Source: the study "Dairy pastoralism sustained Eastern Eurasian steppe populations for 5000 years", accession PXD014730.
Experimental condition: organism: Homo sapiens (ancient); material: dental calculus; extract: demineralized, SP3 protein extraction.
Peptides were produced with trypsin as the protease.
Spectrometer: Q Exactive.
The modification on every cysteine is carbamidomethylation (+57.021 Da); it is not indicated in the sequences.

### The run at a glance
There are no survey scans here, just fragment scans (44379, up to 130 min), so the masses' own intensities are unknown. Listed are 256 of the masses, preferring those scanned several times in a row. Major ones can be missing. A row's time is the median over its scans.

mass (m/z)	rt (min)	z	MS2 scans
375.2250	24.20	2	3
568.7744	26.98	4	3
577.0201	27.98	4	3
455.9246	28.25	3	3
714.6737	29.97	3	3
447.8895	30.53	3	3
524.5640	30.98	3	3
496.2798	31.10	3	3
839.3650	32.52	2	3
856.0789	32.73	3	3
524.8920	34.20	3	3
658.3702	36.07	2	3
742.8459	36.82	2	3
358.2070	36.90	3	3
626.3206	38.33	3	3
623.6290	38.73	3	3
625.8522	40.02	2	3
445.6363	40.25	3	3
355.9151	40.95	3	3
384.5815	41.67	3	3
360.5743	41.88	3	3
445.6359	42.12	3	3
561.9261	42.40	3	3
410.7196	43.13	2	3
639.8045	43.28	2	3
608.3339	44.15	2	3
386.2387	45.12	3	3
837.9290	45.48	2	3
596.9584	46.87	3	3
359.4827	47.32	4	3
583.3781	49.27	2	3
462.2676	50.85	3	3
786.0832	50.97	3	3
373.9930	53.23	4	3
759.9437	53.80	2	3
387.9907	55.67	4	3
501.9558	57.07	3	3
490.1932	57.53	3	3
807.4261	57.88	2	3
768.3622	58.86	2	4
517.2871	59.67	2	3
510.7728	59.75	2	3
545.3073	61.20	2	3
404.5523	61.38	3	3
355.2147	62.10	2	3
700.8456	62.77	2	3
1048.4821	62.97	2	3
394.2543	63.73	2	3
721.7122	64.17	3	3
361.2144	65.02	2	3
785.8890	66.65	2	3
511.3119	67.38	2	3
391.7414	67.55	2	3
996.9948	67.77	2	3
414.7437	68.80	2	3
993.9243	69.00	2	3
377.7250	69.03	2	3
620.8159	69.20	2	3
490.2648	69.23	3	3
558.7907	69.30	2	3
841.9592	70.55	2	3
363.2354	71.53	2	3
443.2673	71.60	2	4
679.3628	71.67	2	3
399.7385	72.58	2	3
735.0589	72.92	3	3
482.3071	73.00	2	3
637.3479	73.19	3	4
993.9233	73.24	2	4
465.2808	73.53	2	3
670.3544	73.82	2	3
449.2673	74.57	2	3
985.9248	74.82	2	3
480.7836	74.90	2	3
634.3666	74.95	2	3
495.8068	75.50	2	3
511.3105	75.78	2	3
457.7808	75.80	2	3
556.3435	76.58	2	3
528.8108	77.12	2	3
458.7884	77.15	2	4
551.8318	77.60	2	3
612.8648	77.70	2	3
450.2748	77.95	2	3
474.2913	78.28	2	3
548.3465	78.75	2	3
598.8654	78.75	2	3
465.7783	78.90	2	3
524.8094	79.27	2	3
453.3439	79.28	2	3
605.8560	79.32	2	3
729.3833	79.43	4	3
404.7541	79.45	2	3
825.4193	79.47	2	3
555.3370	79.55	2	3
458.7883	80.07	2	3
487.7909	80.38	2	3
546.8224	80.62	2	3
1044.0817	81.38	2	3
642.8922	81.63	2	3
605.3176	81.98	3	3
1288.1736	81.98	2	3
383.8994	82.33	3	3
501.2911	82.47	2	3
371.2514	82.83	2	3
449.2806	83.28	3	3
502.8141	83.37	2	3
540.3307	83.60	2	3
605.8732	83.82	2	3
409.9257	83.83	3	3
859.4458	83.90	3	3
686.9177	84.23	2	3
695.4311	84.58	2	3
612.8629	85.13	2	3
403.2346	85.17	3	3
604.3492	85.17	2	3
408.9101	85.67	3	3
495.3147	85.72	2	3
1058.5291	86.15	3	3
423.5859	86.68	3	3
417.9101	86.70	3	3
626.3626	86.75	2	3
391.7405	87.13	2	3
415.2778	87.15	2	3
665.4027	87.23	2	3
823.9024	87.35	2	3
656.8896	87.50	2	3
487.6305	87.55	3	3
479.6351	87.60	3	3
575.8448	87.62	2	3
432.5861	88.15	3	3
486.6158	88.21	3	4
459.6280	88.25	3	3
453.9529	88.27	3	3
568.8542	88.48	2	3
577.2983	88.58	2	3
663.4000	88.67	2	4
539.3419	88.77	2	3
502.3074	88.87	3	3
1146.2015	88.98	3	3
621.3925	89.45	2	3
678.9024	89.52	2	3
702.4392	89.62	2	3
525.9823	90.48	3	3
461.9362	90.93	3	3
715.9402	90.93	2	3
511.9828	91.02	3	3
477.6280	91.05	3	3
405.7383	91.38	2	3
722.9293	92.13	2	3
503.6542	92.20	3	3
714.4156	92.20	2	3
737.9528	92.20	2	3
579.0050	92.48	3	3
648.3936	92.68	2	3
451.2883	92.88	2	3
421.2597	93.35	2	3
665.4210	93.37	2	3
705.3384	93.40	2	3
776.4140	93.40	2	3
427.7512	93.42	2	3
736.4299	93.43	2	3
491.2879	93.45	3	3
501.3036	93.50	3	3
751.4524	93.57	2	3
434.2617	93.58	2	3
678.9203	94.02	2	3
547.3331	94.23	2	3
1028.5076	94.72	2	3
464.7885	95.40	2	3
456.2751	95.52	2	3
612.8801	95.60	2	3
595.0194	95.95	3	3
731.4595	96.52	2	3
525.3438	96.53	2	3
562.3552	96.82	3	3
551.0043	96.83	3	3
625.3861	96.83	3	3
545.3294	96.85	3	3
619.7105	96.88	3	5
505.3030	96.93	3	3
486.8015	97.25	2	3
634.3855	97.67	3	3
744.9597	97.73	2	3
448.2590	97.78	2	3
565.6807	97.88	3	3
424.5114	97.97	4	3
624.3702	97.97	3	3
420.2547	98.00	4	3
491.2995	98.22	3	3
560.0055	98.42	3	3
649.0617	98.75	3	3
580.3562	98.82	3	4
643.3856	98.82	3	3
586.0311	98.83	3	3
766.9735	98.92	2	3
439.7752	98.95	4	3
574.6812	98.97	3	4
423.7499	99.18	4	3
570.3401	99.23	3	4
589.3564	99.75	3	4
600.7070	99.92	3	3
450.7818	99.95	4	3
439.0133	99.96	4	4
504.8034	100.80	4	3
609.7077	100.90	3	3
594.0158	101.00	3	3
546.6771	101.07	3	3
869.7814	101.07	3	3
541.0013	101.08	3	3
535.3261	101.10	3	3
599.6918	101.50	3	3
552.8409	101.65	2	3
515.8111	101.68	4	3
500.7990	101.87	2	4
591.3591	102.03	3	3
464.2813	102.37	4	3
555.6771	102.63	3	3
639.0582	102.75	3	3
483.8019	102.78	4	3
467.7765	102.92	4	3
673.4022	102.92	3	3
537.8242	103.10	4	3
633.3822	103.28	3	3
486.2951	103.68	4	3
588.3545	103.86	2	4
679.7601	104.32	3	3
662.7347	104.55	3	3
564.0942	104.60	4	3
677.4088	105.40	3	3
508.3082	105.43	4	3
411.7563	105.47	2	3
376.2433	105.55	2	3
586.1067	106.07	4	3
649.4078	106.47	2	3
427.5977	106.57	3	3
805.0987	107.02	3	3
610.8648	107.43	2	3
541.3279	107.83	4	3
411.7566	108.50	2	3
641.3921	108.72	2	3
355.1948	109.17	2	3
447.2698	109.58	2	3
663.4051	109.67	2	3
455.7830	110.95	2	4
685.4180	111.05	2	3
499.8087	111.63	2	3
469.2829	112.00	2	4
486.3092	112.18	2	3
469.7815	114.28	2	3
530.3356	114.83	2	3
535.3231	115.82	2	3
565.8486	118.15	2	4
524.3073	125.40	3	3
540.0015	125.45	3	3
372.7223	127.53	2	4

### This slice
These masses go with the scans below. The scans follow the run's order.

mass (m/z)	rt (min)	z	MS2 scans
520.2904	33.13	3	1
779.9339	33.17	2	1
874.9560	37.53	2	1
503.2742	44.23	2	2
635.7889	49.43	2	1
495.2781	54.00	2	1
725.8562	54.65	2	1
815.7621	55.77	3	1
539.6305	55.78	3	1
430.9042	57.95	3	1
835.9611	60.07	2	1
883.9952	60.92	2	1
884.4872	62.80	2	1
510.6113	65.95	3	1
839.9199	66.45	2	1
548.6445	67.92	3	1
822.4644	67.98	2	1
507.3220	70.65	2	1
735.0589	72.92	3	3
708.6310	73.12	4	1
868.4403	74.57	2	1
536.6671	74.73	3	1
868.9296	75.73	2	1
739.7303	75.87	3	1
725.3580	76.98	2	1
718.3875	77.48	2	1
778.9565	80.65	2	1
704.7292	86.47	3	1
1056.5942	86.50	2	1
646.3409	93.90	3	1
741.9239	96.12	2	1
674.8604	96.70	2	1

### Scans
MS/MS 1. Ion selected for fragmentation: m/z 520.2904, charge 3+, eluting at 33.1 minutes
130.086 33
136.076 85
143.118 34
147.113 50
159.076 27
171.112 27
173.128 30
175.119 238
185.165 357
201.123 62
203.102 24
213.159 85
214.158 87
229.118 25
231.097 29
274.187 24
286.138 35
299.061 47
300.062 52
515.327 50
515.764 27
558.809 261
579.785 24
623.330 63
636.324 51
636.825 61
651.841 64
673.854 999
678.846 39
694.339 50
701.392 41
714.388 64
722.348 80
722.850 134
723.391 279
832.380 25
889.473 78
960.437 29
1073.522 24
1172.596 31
Peptide: IVTEARSTGEQIVR - confident
Marked peaks: 175.119 = y1, 274.187 = y2, 515.327 = y4, 701.392 = y6, 889.473 = y8, 558.809 = y10²⁺, 623.330 = y11²⁺, 673.854 = y12²⁺, 723.391 = y13²⁺, 213.159 = b2, 1172.596 = b11, 714.388 = y13-H2O²⁺, 185.165 = a2, 159.076 = TG internal, 173.128 = VT-CO internal, 201.123 = VT internal, 203.102 = TE-CO internal, 231.097 = TE internal

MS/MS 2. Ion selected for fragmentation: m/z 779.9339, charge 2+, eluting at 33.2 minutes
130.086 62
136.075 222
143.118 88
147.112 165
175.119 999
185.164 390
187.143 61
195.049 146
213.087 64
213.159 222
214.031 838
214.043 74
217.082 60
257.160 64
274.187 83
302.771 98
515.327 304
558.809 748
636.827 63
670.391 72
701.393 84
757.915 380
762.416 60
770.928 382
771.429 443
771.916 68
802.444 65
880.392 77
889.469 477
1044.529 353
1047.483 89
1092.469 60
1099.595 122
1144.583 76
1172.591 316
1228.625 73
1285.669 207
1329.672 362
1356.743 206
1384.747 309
Same neutral mass as scan 1, in a different charge state and at about the same time. Recurring here: scan 1's b2, b11, y1, y2, y4, y6, y8 and y10²⁺.
Peptide: IVTEARSTGEQIVR - confident
Marked peaks: 175.119 = y1, 274.187 = y2, 515.327 = y4, 701.393 = y6, 802.444 = y7, 889.469 = y8, 558.809 = y10²⁺, 213.159 = b2, 670.391 = b6, 1044.529 = b10, 1172.591 = b11, 1285.669 = b12, 1384.747 = b13, 257.160 = y2-NH3, 1099.595 = y10-NH3, 1228.625 = y11-NH3, 1329.672 = y12-NH3, 185.164 = a2, 1356.743 = a13, 770.928 = parent-H2O²⁺, 771.429 = parent-H2O²⁺ M+1

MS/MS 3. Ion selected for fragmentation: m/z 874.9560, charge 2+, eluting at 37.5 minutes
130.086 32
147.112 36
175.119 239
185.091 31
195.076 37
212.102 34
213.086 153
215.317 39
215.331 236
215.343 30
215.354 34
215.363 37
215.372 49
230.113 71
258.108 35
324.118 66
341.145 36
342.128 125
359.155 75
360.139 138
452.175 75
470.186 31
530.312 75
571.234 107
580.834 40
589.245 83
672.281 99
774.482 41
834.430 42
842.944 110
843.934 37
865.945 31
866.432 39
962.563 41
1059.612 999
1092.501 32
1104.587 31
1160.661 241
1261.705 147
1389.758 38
Peptide: (ac)-STEQTTPSTGTLTVKR - probable
Marked peaks: 175.119 = y1, 774.482 = y7, 962.563 = y9, 1059.612 = y10, 530.312 = y10²⁺, 1160.661 = y11, 580.834 = y11²⁺, 1261.705 = y12, 1389.758 = y13, 360.139 = b3, 589.245 = b5, 213.086 = b2-H2O, 342.128 = b3-H2O, 470.186 = b4-H2O, 571.234 = b5-H2O, 672.281 = b6-H2O, 865.945 = parent-H2O²⁺, 866.432 = parent-NH3²⁺, 185.091 = PS internal, 212.102 = QT-H2O internal, 230.113 = QT internal, 258.108 = EQ internal, 341.145 = TEQ-H2O internal, 359.155 = TEQ internal

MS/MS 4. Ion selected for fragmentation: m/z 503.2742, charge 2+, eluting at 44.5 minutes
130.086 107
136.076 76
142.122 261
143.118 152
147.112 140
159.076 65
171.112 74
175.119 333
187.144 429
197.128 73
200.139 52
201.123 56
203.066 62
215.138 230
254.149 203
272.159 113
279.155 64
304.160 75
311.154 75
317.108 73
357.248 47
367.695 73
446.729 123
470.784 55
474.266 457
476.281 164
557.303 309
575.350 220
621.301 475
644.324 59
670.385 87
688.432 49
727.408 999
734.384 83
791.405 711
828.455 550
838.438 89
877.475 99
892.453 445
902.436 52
Peptide: ITGLM(ox)GIER - confident
Marked peaks: 175.119 = y1, 304.160 = y2, 474.266 = y4, 621.301 = y5, 311.154 = y5²⁺, 734.384 = y6, 367.695 = y6²⁺, 791.405 = y7, 892.453 = y8, 446.729 = y8²⁺, 215.138 = b2, 272.159 = b3, 557.303 = y5-CH4SO, 279.155 = y5-CH4SO²⁺, 670.385 = y6-CH4SO, 727.408 = y7-CH4SO, 828.455 = y8-CH4SO, 197.128 = b2-H2O, 254.149 = b3-H2O, 187.144 = a2, 143.118 = GL-CO internal, 159.076 = TG internal, 171.112 = GL internal

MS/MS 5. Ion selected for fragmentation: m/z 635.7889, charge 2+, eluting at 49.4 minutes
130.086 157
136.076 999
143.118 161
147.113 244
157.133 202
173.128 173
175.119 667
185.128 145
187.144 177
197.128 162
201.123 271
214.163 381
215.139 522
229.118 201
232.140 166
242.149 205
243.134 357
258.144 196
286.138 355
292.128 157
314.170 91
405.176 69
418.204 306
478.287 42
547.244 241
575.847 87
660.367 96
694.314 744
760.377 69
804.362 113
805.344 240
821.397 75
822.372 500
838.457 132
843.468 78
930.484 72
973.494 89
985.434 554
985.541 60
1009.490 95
Peptide: DGLYQFEGEGR - confident
Marked peaks: 175.119 = y1, 232.140 = y2, 418.204 = y4, 547.244 = y5, 694.314 = y6, 822.372 = y7, 985.434 = y8, 286.138 = b3, 804.362 = y7-H2O, 805.344 = y7-NH3, 258.144 = a3, 292.128 = YQ internal, 405.176 = QFE internal, 136.076 = imm. Y

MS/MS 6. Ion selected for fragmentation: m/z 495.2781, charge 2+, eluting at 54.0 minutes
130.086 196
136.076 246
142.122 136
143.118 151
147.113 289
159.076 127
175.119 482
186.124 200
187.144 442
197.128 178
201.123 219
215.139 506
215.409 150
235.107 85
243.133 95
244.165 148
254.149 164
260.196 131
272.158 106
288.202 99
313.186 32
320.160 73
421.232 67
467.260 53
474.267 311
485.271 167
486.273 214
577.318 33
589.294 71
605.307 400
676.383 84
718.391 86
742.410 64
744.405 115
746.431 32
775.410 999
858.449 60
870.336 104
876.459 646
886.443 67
Compared with scan 4, the neutral mass is about 15.99 Da lighter. The peaks in common include scan 4's b2, b3, y1 and y4. Shifted by that mass: scan 4's y5 to 605.307, y6 to 718.391, y7 to 775.410, y8 to 876.459.
Peptide: ITGLMGIER - confident
Marked peaks: 175.119 = y1, 474.267 = y4, 605.307 = y5, 718.391 = y6, 775.410 = y7, 876.459 = y8, 215.139 = b2, 272.158 = b3, 858.449 = y8-H2O, 197.128 = b2-H2O, 254.149 = b3-H2O, 187.144 = a2, 244.165 = a3, 486.273 = parent-H2O²⁺, 159.076 = TG internal, 243.133 = IE internal

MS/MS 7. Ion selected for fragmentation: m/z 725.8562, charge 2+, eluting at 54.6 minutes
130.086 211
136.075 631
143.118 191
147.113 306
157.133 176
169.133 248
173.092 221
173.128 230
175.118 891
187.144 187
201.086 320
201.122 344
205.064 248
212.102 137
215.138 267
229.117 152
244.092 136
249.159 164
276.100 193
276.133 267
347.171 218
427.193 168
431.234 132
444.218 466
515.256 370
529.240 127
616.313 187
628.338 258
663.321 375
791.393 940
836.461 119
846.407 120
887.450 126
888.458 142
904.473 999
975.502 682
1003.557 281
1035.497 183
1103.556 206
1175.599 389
Peptide: M(ox)GAGDVIYLAPGDR - confident
Marked peaks: 175.118 = y1, 347.171 = y3, 444.218 = y4, 515.256 = y5, 628.338 = y6, 791.393 = y7, 1003.557 = y9, 1175.599 = y11, 205.064 = b2, 276.100 = b3, 427.193 = y4-NH3, 887.450 = y8-NH3, 212.102 = b3-CH4SO, 244.092 = AGD internal, 136.075 = imm. Y, 888.458 = y8-NH3 M+1

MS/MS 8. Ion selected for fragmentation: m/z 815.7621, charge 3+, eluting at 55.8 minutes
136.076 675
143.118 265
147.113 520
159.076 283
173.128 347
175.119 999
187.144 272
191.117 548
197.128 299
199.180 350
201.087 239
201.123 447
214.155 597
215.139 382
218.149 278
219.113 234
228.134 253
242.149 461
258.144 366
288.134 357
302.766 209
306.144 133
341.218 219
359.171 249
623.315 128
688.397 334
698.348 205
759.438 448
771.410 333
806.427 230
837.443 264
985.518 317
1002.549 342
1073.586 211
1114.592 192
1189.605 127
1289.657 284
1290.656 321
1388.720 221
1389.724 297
Peptide: AFSAVTDRIPN(deam)AQTNVAGGISVQK - possible; else AFSAVTDRIPNAQ(deam)TNVAGGISVQK - unlikely
Too few site-determining ions to place the modification firmly.
Marked peaks (top candidate): 147.113 = y1, 688.397 = y7, 759.438 = y8, 1073.586 = y11, 985.518 = y19²⁺, 219.113 = b2, 306.144 = b3, 258.144 = y2-NH3, 288.134 = b3-H2O, 359.171 = b4-H2O, 191.117 = a2, 228.134 = VAG internal

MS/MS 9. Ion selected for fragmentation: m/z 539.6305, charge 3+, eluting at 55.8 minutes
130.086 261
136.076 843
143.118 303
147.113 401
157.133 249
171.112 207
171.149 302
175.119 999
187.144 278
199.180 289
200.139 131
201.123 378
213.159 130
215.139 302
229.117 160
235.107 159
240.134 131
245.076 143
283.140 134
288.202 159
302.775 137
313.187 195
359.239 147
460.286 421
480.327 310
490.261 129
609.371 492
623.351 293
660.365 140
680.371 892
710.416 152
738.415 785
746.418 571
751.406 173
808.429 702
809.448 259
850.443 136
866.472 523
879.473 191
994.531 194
Peptide: RLPLEEAGAGYTALR - confident
Marked peaks: 175.119 = y1, 288.202 = y2, 359.239 = y3, 460.286 = y4, 623.351 = y5, 680.371 = y6, 751.406 = y7, 808.429 = y8, 879.473 = y9, 480.327 = b4, 609.371 = b5, 738.415 = b6, 809.448 = b7, 866.472 = b8, 994.531 = b10, 710.416 = a6, 136.076 = imm. Y

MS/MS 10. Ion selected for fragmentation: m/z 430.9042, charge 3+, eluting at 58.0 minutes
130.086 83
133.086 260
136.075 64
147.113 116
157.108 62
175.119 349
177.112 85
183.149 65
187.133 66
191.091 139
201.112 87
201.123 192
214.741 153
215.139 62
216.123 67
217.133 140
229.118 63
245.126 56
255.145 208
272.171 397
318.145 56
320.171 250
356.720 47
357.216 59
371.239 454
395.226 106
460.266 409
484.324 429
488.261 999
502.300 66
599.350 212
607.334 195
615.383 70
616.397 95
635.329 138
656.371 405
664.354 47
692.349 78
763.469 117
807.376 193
Peptide: RYPAFGN(deam)LVPR - confident
Marked peaks: 175.119 = y1, 272.171 = y2, 371.239 = y3, 484.324 = y4, 599.350 = y5, 656.371 = y6, 320.171 = b2, 488.261 = b4, 635.329 = b5, 692.349 = b6, 807.376 = b7, 157.108 = y1-H2O, 255.145 = y2-NH3, 460.266 = a4, 607.334 = a5, 664.354 = a6, 201.123 = N(deam)L-CO internal, 229.118 = N(deam)L internal, 136.075 = imm. Y

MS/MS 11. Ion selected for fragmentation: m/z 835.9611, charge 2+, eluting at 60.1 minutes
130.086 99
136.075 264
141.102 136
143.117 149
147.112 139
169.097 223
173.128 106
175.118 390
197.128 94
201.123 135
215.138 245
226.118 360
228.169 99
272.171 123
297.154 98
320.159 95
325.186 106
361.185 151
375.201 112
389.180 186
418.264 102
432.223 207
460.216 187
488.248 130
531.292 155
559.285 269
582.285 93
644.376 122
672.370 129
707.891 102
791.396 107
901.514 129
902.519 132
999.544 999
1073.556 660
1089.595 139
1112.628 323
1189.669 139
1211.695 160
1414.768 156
Peptide: APAGYVLPAGDAAVTAVK - probable
Marked peaks: 147.112 = y1, 418.264 = y4, 999.544 = y11, 1112.628 = y12, 1211.695 = y13, 169.097 = b2, 297.154 = b4, 460.216 = b5, 559.285 = b6, 672.370 = b7, 130.086 = y1-NH3, 228.169 = y2-H2O, 141.102 = a2, 432.223 = a5, 531.292 = a6, 644.376 = a7, 173.128 = VT-CO internal, 201.123 = VT internal, 226.118 = PAG internal, 320.159 = GYV internal, 389.180 = PAGY internal, 488.248 = PAGYV internal, 136.075 = imm. Y

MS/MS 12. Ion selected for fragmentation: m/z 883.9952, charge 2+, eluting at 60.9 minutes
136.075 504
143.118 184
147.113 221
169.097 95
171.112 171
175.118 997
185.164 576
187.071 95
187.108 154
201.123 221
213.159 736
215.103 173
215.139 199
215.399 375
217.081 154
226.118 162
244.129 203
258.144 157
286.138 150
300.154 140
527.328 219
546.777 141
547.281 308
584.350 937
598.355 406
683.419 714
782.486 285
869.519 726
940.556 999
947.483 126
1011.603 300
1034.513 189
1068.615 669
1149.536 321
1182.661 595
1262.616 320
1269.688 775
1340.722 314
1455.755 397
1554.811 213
Peptide: IVVDASNGAASVVGPAALR - confident
Marked peaks: 175.118 = y1, 527.328 = y5, 584.350 = y6, 683.419 = y7, 782.486 = y8, 869.519 = y9, 940.556 = y10, 1068.615 = y12, 1182.661 = y13, 1269.688 = y14, 1340.722 = y15, 1455.755 = y16, 1554.811 = y17, 213.159 = b2, 185.164 = a2, 169.097 = PA internal, 187.071 = DA internal, 187.108 = SV internal, 215.103 = VD internal, 226.118 = GPA internal, 258.144 = ASV internal, 286.138 = VDA internal

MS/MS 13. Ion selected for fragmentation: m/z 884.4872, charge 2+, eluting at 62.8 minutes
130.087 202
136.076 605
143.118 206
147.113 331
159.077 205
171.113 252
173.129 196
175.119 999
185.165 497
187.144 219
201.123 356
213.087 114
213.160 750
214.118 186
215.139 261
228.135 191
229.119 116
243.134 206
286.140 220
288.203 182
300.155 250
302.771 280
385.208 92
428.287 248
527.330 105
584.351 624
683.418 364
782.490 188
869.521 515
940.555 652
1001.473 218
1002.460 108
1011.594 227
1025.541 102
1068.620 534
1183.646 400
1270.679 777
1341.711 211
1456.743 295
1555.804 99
Against scan 12, this peptide measures about 0.98 Da heavier. Shared peaks include scan 12's y1, y5, y6, y7, y8, y9, y10 and y12. Shifted by that mass: that scan's y13 to 1183.646, y14 to 1270.679, y15 to 1341.711, y16 to 1456.743, y17 to 1555.804.
Peptide: IVVDASN(deam)GAASVVGPAALR - confident
Marked peaks: 175.119 = y1, 288.203 = y2, 527.330 = y5, 584.351 = y6, 683.418 = y7, 782.490 = y8, 869.521 = y9, 940.555 = y10, 1011.594 = y11, 1068.620 = y12, 1183.646 = y13, 1270.679 = y14, 1341.711 = y15, 1456.743 = y16, 1555.804 = y17, 213.160 = b2, 185.165 = a2, 159.077 = AS internal, 286.140 = VDA internal, 385.208 = VVDA internal

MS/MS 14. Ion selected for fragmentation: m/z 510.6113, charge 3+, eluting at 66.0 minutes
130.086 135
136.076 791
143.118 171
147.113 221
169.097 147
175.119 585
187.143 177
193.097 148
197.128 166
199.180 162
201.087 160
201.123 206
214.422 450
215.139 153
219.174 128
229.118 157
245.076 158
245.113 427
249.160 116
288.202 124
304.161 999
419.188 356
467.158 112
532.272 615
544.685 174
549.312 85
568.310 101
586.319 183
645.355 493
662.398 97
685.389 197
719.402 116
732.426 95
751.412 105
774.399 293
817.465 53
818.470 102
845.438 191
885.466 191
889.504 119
Peptide: AKIDASVAELLDER - confident
Marked peaks: 175.119 = y1, 304.161 = y2, 419.188 = y3, 532.272 = y4, 645.355 = y5, 774.399 = y6, 845.438 = y7, 586.319 = b6, 685.389 = b7, 885.466 = b9, 568.310 = b6-H2O, 201.087 = AE internal, 201.123 = ID-CO internal, 229.118 = ID internal, 245.076 = DE internal

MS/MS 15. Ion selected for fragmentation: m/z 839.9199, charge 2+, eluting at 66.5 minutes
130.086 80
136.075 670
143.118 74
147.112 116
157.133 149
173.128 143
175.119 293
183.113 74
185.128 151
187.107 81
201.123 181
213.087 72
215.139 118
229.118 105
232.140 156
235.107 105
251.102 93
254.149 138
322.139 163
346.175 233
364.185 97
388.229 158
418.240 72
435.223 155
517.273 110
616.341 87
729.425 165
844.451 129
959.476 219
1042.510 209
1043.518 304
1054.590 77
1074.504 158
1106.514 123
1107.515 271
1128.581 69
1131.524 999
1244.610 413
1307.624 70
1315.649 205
Peptide: LSYALGDDDLVEGVGR - confident
Marked peaks: 175.119 = y1, 232.140 = y2, 388.229 = y4, 517.273 = y5, 616.341 = y6, 729.425 = y7, 844.451 = y8, 959.476 = y9, 1074.504 = y10, 1131.524 = y11, 1244.610 = y12, 1315.649 = y13, 201.123 = b2, 364.185 = b3, 435.223 = b4, 183.113 = b2-H2O, 346.175 = b3-H2O, 173.128 = a2, 157.133 = AL-CO internal, 185.128 = AL internal, 229.118 = DL internal, 235.107 = YA internal, 251.102 = SY internal, 322.139 = SYA internal, 136.075 = imm. Y

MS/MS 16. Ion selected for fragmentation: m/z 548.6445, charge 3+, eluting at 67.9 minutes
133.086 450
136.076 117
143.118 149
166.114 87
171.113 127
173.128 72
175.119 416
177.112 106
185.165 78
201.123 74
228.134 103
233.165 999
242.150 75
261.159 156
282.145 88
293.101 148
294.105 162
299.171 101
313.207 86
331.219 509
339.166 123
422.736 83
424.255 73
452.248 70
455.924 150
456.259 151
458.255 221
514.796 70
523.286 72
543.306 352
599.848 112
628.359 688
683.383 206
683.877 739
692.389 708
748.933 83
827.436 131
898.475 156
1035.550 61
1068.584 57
Peptide: FIQGLGLAGVEIDRR - confident
Marked peaks: 175.119 = y1, 331.219 = y2, 166.114 = y2²⁺, 422.736 = y7²⁺, 458.255 = y8²⁺, 514.796 = y9²⁺, 543.306 = y10²⁺, 599.848 = y11²⁺, 628.359 = y12²⁺, 692.389 = y13²⁺, 748.933 = y14²⁺, 261.159 = b2, 313.207 = y2-H2O, 827.436 = y7-NH3, 898.475 = y8-NH3, 683.383 = y13-H2O²⁺, 683.877 = y13-NH3²⁺, 233.165 = a2, 143.118 = GL-CO internal, 171.113 = GL internal, 228.134 = GLG internal, 242.150 = IQ internal, 299.171 = IQG internal

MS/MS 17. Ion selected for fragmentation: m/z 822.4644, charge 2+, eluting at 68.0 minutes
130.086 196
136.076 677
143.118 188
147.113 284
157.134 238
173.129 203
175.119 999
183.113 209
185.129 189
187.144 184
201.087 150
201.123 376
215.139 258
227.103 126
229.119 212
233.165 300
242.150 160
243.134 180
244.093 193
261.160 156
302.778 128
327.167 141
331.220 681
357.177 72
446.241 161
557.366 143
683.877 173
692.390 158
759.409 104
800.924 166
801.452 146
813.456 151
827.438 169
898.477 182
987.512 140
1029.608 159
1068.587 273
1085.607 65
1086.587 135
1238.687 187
Same neutral mass as scan 16, at another charge and at about the same time. Recurring here: scan 16's b2, y1, y2 and y13²⁺.
Peptide: FIQGLGLAGVEIDRR - probable
Marked peaks: 175.119 = y1, 331.220 = y2, 692.390 = y13²⁺, 261.160 = b2, 446.241 = b4, 1085.607 = b11, 827.438 = y7-NH3, 898.477 = y8-NH3, 1238.687 = y12-NH3, 683.877 = y13-NH3²⁺, 233.165 = a2, 813.456 = parent-H2O²⁺, 157.134 = LA-CO internal, 185.129 = LA internal, 201.123 = VE-CO internal, 215.139 = EI-CO internal, 229.119 = VE internal, 242.150 = IQ internal, 243.134 = EI internal, 357.177 = AGVE internal

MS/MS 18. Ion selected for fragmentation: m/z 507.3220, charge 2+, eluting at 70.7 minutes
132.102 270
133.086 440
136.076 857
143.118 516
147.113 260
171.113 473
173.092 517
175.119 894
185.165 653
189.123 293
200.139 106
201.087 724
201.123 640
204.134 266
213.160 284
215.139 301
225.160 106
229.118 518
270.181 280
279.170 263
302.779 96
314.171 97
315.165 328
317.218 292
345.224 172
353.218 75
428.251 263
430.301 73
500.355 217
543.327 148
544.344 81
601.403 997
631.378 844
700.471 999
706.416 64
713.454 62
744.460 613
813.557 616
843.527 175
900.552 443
Peptide: LGVISNLLGK - confident
Marked peaks: 147.113 = y1, 204.134 = y2, 317.218 = y3, 430.301 = y4, 544.344 = y5, 631.378 = y6, 744.460 = y7, 843.527 = y8, 900.552 = y9, 171.113 = b2, 270.181 = b3, 143.118 = a2, 315.165 = ISN internal, 428.251 = ISNL internal

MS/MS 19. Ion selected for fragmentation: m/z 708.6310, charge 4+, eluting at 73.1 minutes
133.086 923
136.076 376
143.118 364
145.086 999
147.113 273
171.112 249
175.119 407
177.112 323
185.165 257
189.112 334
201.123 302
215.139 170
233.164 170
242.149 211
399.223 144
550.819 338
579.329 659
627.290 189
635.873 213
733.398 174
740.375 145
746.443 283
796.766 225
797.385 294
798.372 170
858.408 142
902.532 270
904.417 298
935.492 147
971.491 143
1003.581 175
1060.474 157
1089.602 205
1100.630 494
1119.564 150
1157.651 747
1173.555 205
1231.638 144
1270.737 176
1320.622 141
Peptide: AGISDPDRPTGSFLFLGPTGVGKTELAK - probable
Marked peaks: 147.113 = y1, 746.443 = y7, 902.532 = y9, 1003.581 = y10, 1100.630 = y11, 550.819 = y11²⁺, 1157.651 = y12, 579.329 = y12²⁺, 1270.737 = y13, 635.873 = y13²⁺, 796.766 = y23³⁺, 242.149 = b3, 201.123 = y2-NH3

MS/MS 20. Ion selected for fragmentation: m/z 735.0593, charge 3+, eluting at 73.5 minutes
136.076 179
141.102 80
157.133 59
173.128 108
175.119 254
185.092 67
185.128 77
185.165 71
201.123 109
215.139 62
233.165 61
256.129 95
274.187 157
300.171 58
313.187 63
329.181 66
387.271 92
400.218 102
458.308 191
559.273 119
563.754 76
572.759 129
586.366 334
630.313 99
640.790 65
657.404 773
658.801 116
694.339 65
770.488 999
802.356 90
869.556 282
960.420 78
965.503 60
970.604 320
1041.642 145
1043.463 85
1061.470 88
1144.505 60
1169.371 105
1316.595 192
Peptide: KTDDVAGDGTTTATVLAQALVR - confident
Marked peaks: 175.119 = y1, 274.187 = y2, 387.271 = y3, 458.308 = y4, 586.366 = y5, 657.404 = y6, 770.488 = y7, 869.556 = y8, 970.604 = y9, 1041.642 = y10, 559.273 = b5, 630.313 = b6, 802.356 = b8, 960.420 = b10, 1061.470 = b11, 1043.463 = b11-H2O, 1144.505 = b12-H2O, 572.759 = b12-H2O²⁺, 1316.595 = b14-H2O, 658.801 = b14-H2O²⁺, 157.133 = LA-CO internal, 173.128 = TV-CO internal, 185.128 = LA internal, 201.123 = TV internal, 313.187 = LAQ internal

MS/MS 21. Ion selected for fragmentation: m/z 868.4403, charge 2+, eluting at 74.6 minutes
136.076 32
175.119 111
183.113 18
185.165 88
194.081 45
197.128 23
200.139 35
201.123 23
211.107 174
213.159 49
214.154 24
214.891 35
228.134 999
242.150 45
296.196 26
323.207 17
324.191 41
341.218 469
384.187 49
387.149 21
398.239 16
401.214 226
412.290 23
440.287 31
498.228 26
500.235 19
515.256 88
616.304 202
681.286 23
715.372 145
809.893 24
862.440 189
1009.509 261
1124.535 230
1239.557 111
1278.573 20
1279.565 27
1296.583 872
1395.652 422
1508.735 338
Peptide: VQLVGDDFFVTNPER - likely; else VQIVGDDFFVTNPER - unlikely
I/L variants: identical fragment masses.
Marked peaks (top candidate): 175.119 = y1, 401.214 = y3, 515.256 = y4, 616.304 = y5, 715.372 = y6, 862.440 = y7, 1009.509 = y8, 1124.535 = y9, 1239.557 = y10, 1296.583 = y11, 1395.652 = y12, 1508.735 = y13, 228.134 = b2, 341.218 = b3, 440.287 = b4, 384.187 = y3-NH3, 498.228 = y4-NH3, 1278.573 = y11-H2O, 1279.565 = y11-NH3, 809.893 = y14-H2O²⁺, 211.107 = b2-NH3, 323.207 = b3-H2O, 324.191 = b3-NH3, 200.139 = a2, 412.290 = a4, 183.113 = VT-H2O internal, 185.165 = LV-CO internal, 201.123 = VT internal, 213.159 = LV internal, 214.154 = QL-CO internal, 242.150 = QL internal, 387.149 = VGDD internal, 398.239 = QLVG internal

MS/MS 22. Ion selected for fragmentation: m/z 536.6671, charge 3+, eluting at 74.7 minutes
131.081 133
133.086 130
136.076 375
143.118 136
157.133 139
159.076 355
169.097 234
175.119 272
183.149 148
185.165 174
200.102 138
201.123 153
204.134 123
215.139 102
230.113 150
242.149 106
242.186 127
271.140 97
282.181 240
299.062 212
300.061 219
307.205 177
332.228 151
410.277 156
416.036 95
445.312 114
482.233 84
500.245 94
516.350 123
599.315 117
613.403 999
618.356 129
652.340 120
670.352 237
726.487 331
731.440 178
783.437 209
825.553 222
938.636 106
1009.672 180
Peptide: TGAAQAVALVLPALKGK - confident
Marked peaks: 204.134 = y2, 332.228 = y3, 445.312 = y4, 516.350 = y5, 613.403 = y6, 307.205 = y6²⁺, 726.487 = y7, 825.553 = y8, 938.636 = y9, 1009.672 = y10, 159.076 = b2, 230.113 = b3, 500.245 = b6, 599.315 = b7, 670.352 = b8, 783.437 = b9, 731.440 = b16²⁺, 482.233 = b6-H2O, 652.340 = b8-H2O, 131.081 = a2, 169.097 = PA internal, 200.102 = AQ internal, 242.149 = AVA internal, 242.186 = LK internal, 271.140 = AAQ internal, 282.181 = LPA internal, 410.277 = PALK internal

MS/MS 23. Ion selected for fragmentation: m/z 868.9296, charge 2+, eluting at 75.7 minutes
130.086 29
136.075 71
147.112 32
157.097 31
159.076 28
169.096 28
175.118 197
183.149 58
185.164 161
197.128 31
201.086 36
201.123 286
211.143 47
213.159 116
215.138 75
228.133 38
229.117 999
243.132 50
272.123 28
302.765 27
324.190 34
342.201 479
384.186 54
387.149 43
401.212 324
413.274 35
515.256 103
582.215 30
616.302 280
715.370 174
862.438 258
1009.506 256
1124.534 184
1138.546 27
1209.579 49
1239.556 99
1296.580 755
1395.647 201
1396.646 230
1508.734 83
Peptide: VQ(deam)LVGDDFFVTNPER - likely; else VQ(deam)IVGDDFFVTNPER - unlikely
I/L variants: identical fragment masses.
Marked peaks (top candidate): 175.118 = y1, 401.212 = y3, 515.256 = y4, 616.302 = y5, 715.370 = y6, 862.438 = y7, 1009.506 = y8, 1124.534 = y9, 1239.556 = y10, 1296.580 = y11, 1395.647 = y12, 1508.734 = y13, 229.117 = b2, 342.201 = b3, 384.186 = y3-NH3, 324.190 = b3-H2O, 201.123 = a2, 157.097 = VG internal, 185.164 = LV-CO internal, 213.159 = LV internal, 215.138 = Q(deam)L-CO internal, 243.132 = Q(deam)L internal, 272.123 = VGD internal, 387.149 = VGDD internal, 1396.646 = y12 M+1

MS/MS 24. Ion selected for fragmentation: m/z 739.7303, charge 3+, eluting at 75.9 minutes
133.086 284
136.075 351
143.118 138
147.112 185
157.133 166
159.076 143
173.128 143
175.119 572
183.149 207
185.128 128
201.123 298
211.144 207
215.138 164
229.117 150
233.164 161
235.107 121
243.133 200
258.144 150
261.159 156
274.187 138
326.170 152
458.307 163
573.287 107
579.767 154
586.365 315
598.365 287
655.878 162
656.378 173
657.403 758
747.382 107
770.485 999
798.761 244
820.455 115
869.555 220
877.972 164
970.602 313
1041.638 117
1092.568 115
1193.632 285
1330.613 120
Peptide: K(me)TDDVAGDGTTTATVLAQALVR - unlikely; else KTD(me)DVAGDGTTTATVLAQALVR - unlikely; else KTDD(me)VAGDGTTTATVLAQALVR - unlikely
Too few site-determining ions to place the modification firmly.
Marked peaks (top candidate): 175.119 = y1, 274.187 = y2, 458.307 = y4, 586.365 = y5, 657.403 = y6, 770.485 = y7, 869.555 = y8, 970.602 = y9, 1041.638 = y10, 573.287 = b5, 579.767 = b12-H2O²⁺, 1330.613 = b14-H2O, 157.133 = LA-CO internal, 159.076 = GT internal, 173.128 = TV-CO internal, 185.128 = LA internal, 201.123 = TV internal

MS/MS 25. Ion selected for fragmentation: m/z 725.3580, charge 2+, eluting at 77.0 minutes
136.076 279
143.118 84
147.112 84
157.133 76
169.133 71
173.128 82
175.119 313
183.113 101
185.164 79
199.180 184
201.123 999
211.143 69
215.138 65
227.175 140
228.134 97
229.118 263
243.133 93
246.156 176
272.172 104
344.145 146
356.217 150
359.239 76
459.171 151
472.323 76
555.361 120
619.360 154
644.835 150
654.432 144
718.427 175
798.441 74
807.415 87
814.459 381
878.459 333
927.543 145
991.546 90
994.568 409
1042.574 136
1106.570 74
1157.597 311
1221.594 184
Peptide: DIDDLCVM(ox)LLAR - confident
Marked peaks: 175.119 = y1, 246.156 = y2, 359.239 = y3, 472.323 = y4, 619.360 = y5, 718.427 = y6, 878.459 = y7, 991.546 = y8, 1106.570 = y9, 1221.594 = y10, 229.118 = b2, 344.145 = b3, 459.171 = b4, 555.361 = y5-CH4SO, 654.432 = y6-CH4SO, 814.459 = y7-CH4SO, 927.543 = y8-CH4SO, 1042.574 = y9-CH4SO, 1157.597 = y10-CH4SO, 201.123 = a2, 199.180 = LL-CO internal, 227.175 = LL internal

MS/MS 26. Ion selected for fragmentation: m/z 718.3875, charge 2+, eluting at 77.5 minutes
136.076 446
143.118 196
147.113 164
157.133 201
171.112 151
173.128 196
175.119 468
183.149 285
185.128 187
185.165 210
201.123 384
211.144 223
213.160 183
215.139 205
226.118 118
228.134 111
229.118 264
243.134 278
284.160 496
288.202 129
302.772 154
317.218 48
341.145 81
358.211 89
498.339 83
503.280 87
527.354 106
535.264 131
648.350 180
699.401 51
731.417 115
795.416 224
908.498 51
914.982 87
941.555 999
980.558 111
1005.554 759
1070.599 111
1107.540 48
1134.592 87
Peptide: STLEPLFLVM(ox)NR - probable
Marked peaks: 175.119 = y1, 535.264 = y4, 648.350 = y5, 795.416 = y6, 908.498 = y7, 1005.554 = y8, 503.280 = y8²⁺, 1134.592 = y9, 731.417 = y6-CH4SO, 941.555 = y8-CH4SO, 1070.599 = y9-CH4SO, 284.160 = b3-H2O, 358.211 = PLF internal

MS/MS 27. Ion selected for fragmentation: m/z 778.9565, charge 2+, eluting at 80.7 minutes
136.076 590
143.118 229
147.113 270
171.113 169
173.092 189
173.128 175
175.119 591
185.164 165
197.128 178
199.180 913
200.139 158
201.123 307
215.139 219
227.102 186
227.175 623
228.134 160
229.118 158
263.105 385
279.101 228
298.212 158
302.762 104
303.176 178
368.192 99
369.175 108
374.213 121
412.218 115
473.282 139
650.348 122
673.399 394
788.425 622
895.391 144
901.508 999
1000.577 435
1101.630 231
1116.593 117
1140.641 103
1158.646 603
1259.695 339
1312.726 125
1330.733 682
Peptide: LIATGTVLDSIVQAR - confident
Marked peaks: 175.119 = y1, 374.213 = y3, 473.282 = y4, 673.399 = y6, 788.425 = y7, 901.508 = y8, 1000.577 = y9, 1101.630 = y10, 1158.646 = y11, 1259.695 = y12, 1330.733 = y13, 227.175 = b2, 298.212 = b3, 1140.641 = y11-H2O, 1312.726 = y13-H2O, 199.180 = a2, 173.092 = AT internal, 173.128 = TV-CO internal, 200.139 = VQ-CO internal, 201.123 = TV internal, 228.134 = VQ internal, 229.118 = LD internal

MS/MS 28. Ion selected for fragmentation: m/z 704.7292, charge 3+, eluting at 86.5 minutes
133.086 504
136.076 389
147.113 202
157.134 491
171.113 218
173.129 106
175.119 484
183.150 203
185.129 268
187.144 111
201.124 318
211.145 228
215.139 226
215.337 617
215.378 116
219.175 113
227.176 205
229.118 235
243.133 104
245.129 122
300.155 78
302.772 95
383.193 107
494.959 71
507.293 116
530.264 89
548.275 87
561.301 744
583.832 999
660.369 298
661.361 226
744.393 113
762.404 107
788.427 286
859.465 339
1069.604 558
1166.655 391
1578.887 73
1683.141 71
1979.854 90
Peptide: AIPTTTFITPPLAQVGLSER - probable
Marked peaks: 175.119 = y1, 561.301 = y5, 660.369 = y6, 788.427 = y7, 859.465 = y8, 1069.604 = y10, 1166.655 = y11, 583.832 = y11²⁺, 185.129 = b2, 157.134 = a2, 171.113 = GL internal, 173.129 = LS-CO internal, 183.150 = IP-CO internal, 187.144 = IT-CO internal, 201.124 = LS internal, 211.145 = IP internal, 215.139 = IT internal, 300.155 = PTT internal, 507.293 = PPLAQ internal, 548.275 = PTTTF internal, 661.361 = PTTTFI internal

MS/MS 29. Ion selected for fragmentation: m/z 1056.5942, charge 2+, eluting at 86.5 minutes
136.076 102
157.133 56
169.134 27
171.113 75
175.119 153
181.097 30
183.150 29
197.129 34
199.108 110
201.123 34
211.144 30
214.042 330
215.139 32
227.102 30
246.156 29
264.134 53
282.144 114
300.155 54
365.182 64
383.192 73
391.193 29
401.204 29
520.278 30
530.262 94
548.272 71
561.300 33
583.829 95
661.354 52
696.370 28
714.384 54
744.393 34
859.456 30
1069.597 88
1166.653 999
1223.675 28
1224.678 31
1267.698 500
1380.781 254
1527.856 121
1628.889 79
Same neutral mass as scan 28, in a different charge state and at about the same time. The peaks in common include that scan's y1, y5, y8, y10, y11 and y11²⁺.
Peptide: AIPTTTFITPPLAQVGLSER - confident
Marked peaks: 175.119 = y1, 391.193 = y3, 561.300 = y5, 859.456 = y8, 1069.597 = y10, 1166.653 = y11, 583.829 = y11²⁺, 1267.698 = y12, 1380.781 = y13, 1527.856 = y14, 1628.889 = y15, 714.384 = b7-H2O, 157.133 = a2, 171.113 = GL internal, 181.097 = PT-H2O internal, 183.150 = IP-CO internal, 197.129 = IT-H2O internal, 199.108 = PT internal, 201.123 = LS internal, 211.144 = IP internal, 215.139 = IT internal, 282.144 = PTT-H2O internal, 300.155 = PTT internal, 401.204 = PTTT internal, 548.272 = PTTTF internal, 661.354 = PTTTFI internal

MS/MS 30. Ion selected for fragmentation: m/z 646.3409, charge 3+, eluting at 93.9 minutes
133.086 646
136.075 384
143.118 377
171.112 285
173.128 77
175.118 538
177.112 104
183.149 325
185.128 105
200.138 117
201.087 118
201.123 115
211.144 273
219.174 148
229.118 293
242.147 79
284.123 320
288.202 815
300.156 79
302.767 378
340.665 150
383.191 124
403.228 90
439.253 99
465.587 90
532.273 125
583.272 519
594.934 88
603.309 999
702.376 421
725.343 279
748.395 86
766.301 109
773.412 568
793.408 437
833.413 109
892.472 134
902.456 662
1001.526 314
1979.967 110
Peptide: AAPGEVAEPLVEAVAEDLR selected as M+1 - confident
Marked peaks: 175.118 = y1, 288.202 = y2, 403.228 = y3, 532.273 = y4, 603.309 = y5, 702.376 = y6, 773.412 = y7, 902.456 = y8, 1001.526 = y9, 725.343 = b8, 143.118 = VA-CO internal, 171.112 = VA internal, 183.149 = PL-CO internal, 201.087 = AE internal, 201.123 = EV-CO internal, 211.144 = PL internal, 229.118 = EV internal, 242.147 = AVA internal, 284.123 = PGE internal, 300.156 = EVA internal, 383.191 = PGEV internal, 439.253 = EPLV internal, 583.272 = PGEVAE internal

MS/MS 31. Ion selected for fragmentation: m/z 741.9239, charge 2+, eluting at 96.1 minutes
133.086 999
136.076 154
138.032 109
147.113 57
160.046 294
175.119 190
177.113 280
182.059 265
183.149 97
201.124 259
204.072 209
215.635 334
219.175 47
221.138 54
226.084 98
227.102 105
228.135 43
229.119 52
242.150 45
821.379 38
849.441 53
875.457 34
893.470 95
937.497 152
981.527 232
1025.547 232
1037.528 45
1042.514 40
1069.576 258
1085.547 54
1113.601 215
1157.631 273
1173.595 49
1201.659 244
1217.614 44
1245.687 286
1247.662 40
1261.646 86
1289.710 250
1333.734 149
Peptide: no peptide assigned

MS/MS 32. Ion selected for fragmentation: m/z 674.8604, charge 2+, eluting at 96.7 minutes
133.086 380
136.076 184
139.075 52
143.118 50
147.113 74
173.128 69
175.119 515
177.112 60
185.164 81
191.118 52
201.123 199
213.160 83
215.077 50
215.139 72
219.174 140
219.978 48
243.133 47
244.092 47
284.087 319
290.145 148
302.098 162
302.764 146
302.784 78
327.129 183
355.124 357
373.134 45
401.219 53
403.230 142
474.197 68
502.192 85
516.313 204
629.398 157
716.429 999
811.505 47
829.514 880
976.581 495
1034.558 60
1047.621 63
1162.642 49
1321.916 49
Peptide: EGDAFLSLLLN(deam)R - confident
Marked peaks: 175.119 = y1, 290.145 = y2, 403.230 = y3, 516.313 = y4, 629.398 = y5, 716.429 = y6, 829.514 = y7, 976.581 = y8, 1047.621 = y9, 1162.642 = y10, 302.098 = b3, 373.134 = b4, 811.505 = y7-H2O, 284.087 = b3-H2O, 355.124 = b4-H2O, 502.192 = b5-H2O, 173.128 = LS-CO internal, 201.123 = LS internal, 244.092 = GDA internal

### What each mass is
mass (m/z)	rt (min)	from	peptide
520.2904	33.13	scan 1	IVTEARSTGEQIVR
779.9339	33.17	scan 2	IVTEARSTGEQIVR
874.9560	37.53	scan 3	(ac)-STEQTTPSTGTLTVKR
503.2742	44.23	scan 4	ITGLM(ox)GIER
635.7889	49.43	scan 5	DGLYQFEGEGR
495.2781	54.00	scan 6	ITGLMGIER
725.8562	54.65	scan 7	M(ox)GAGDVIYLAPGDR
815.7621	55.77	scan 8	AFSAVTDRIPN(deam)AQTNVAGGISVQK (site uncertain)
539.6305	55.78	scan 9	RLPLEEAGAGYTALR
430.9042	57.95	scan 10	RYPAFGN(deam)LVPR
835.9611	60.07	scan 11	APAGYVLPAGDAAVTAVK
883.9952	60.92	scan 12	IVVDASNGAASVVGPAALR
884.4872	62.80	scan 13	IVVDASN(deam)GAASVVGPAALR
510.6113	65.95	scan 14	AKIDASVAELLDER
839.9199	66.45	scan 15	LSYALGDDDLVEGVGR
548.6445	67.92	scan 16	FIQGLGLAGVEIDRR
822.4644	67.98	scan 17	FIQGLGLAGVEIDRR
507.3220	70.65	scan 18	LGVISNLLGK
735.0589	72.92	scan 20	KTDDVAGDGTTTATVLAQALVR
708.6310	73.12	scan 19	AGISDPDRPTGSFLFLGPTGVGKTELAK
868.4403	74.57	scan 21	VQLVGDDFFVTNPER (I or L uncertain)
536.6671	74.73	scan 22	TGAAQAVALVLPALKGK
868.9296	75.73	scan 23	VQ(deam)LVGDDFFVTNPER (I or L uncertain)
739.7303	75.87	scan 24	K(me)TDDVAGDGTTTATVLAQALVR (only a guess)
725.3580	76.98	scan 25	DIDDLCVM(ox)LLAR
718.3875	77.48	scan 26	STLEPLFLVM(ox)NR
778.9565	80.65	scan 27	LIATGTVLDSIVQAR
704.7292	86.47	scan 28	AIPTTTFITPPLAQVGLSER
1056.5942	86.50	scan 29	AIPTTTFITPPLAQVGLSER
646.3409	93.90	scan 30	AAPGEVAEPLVEAVAEDLR selected as M+1
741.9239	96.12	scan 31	unlabelled
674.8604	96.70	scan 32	EGDAFLSLLLN(deam)R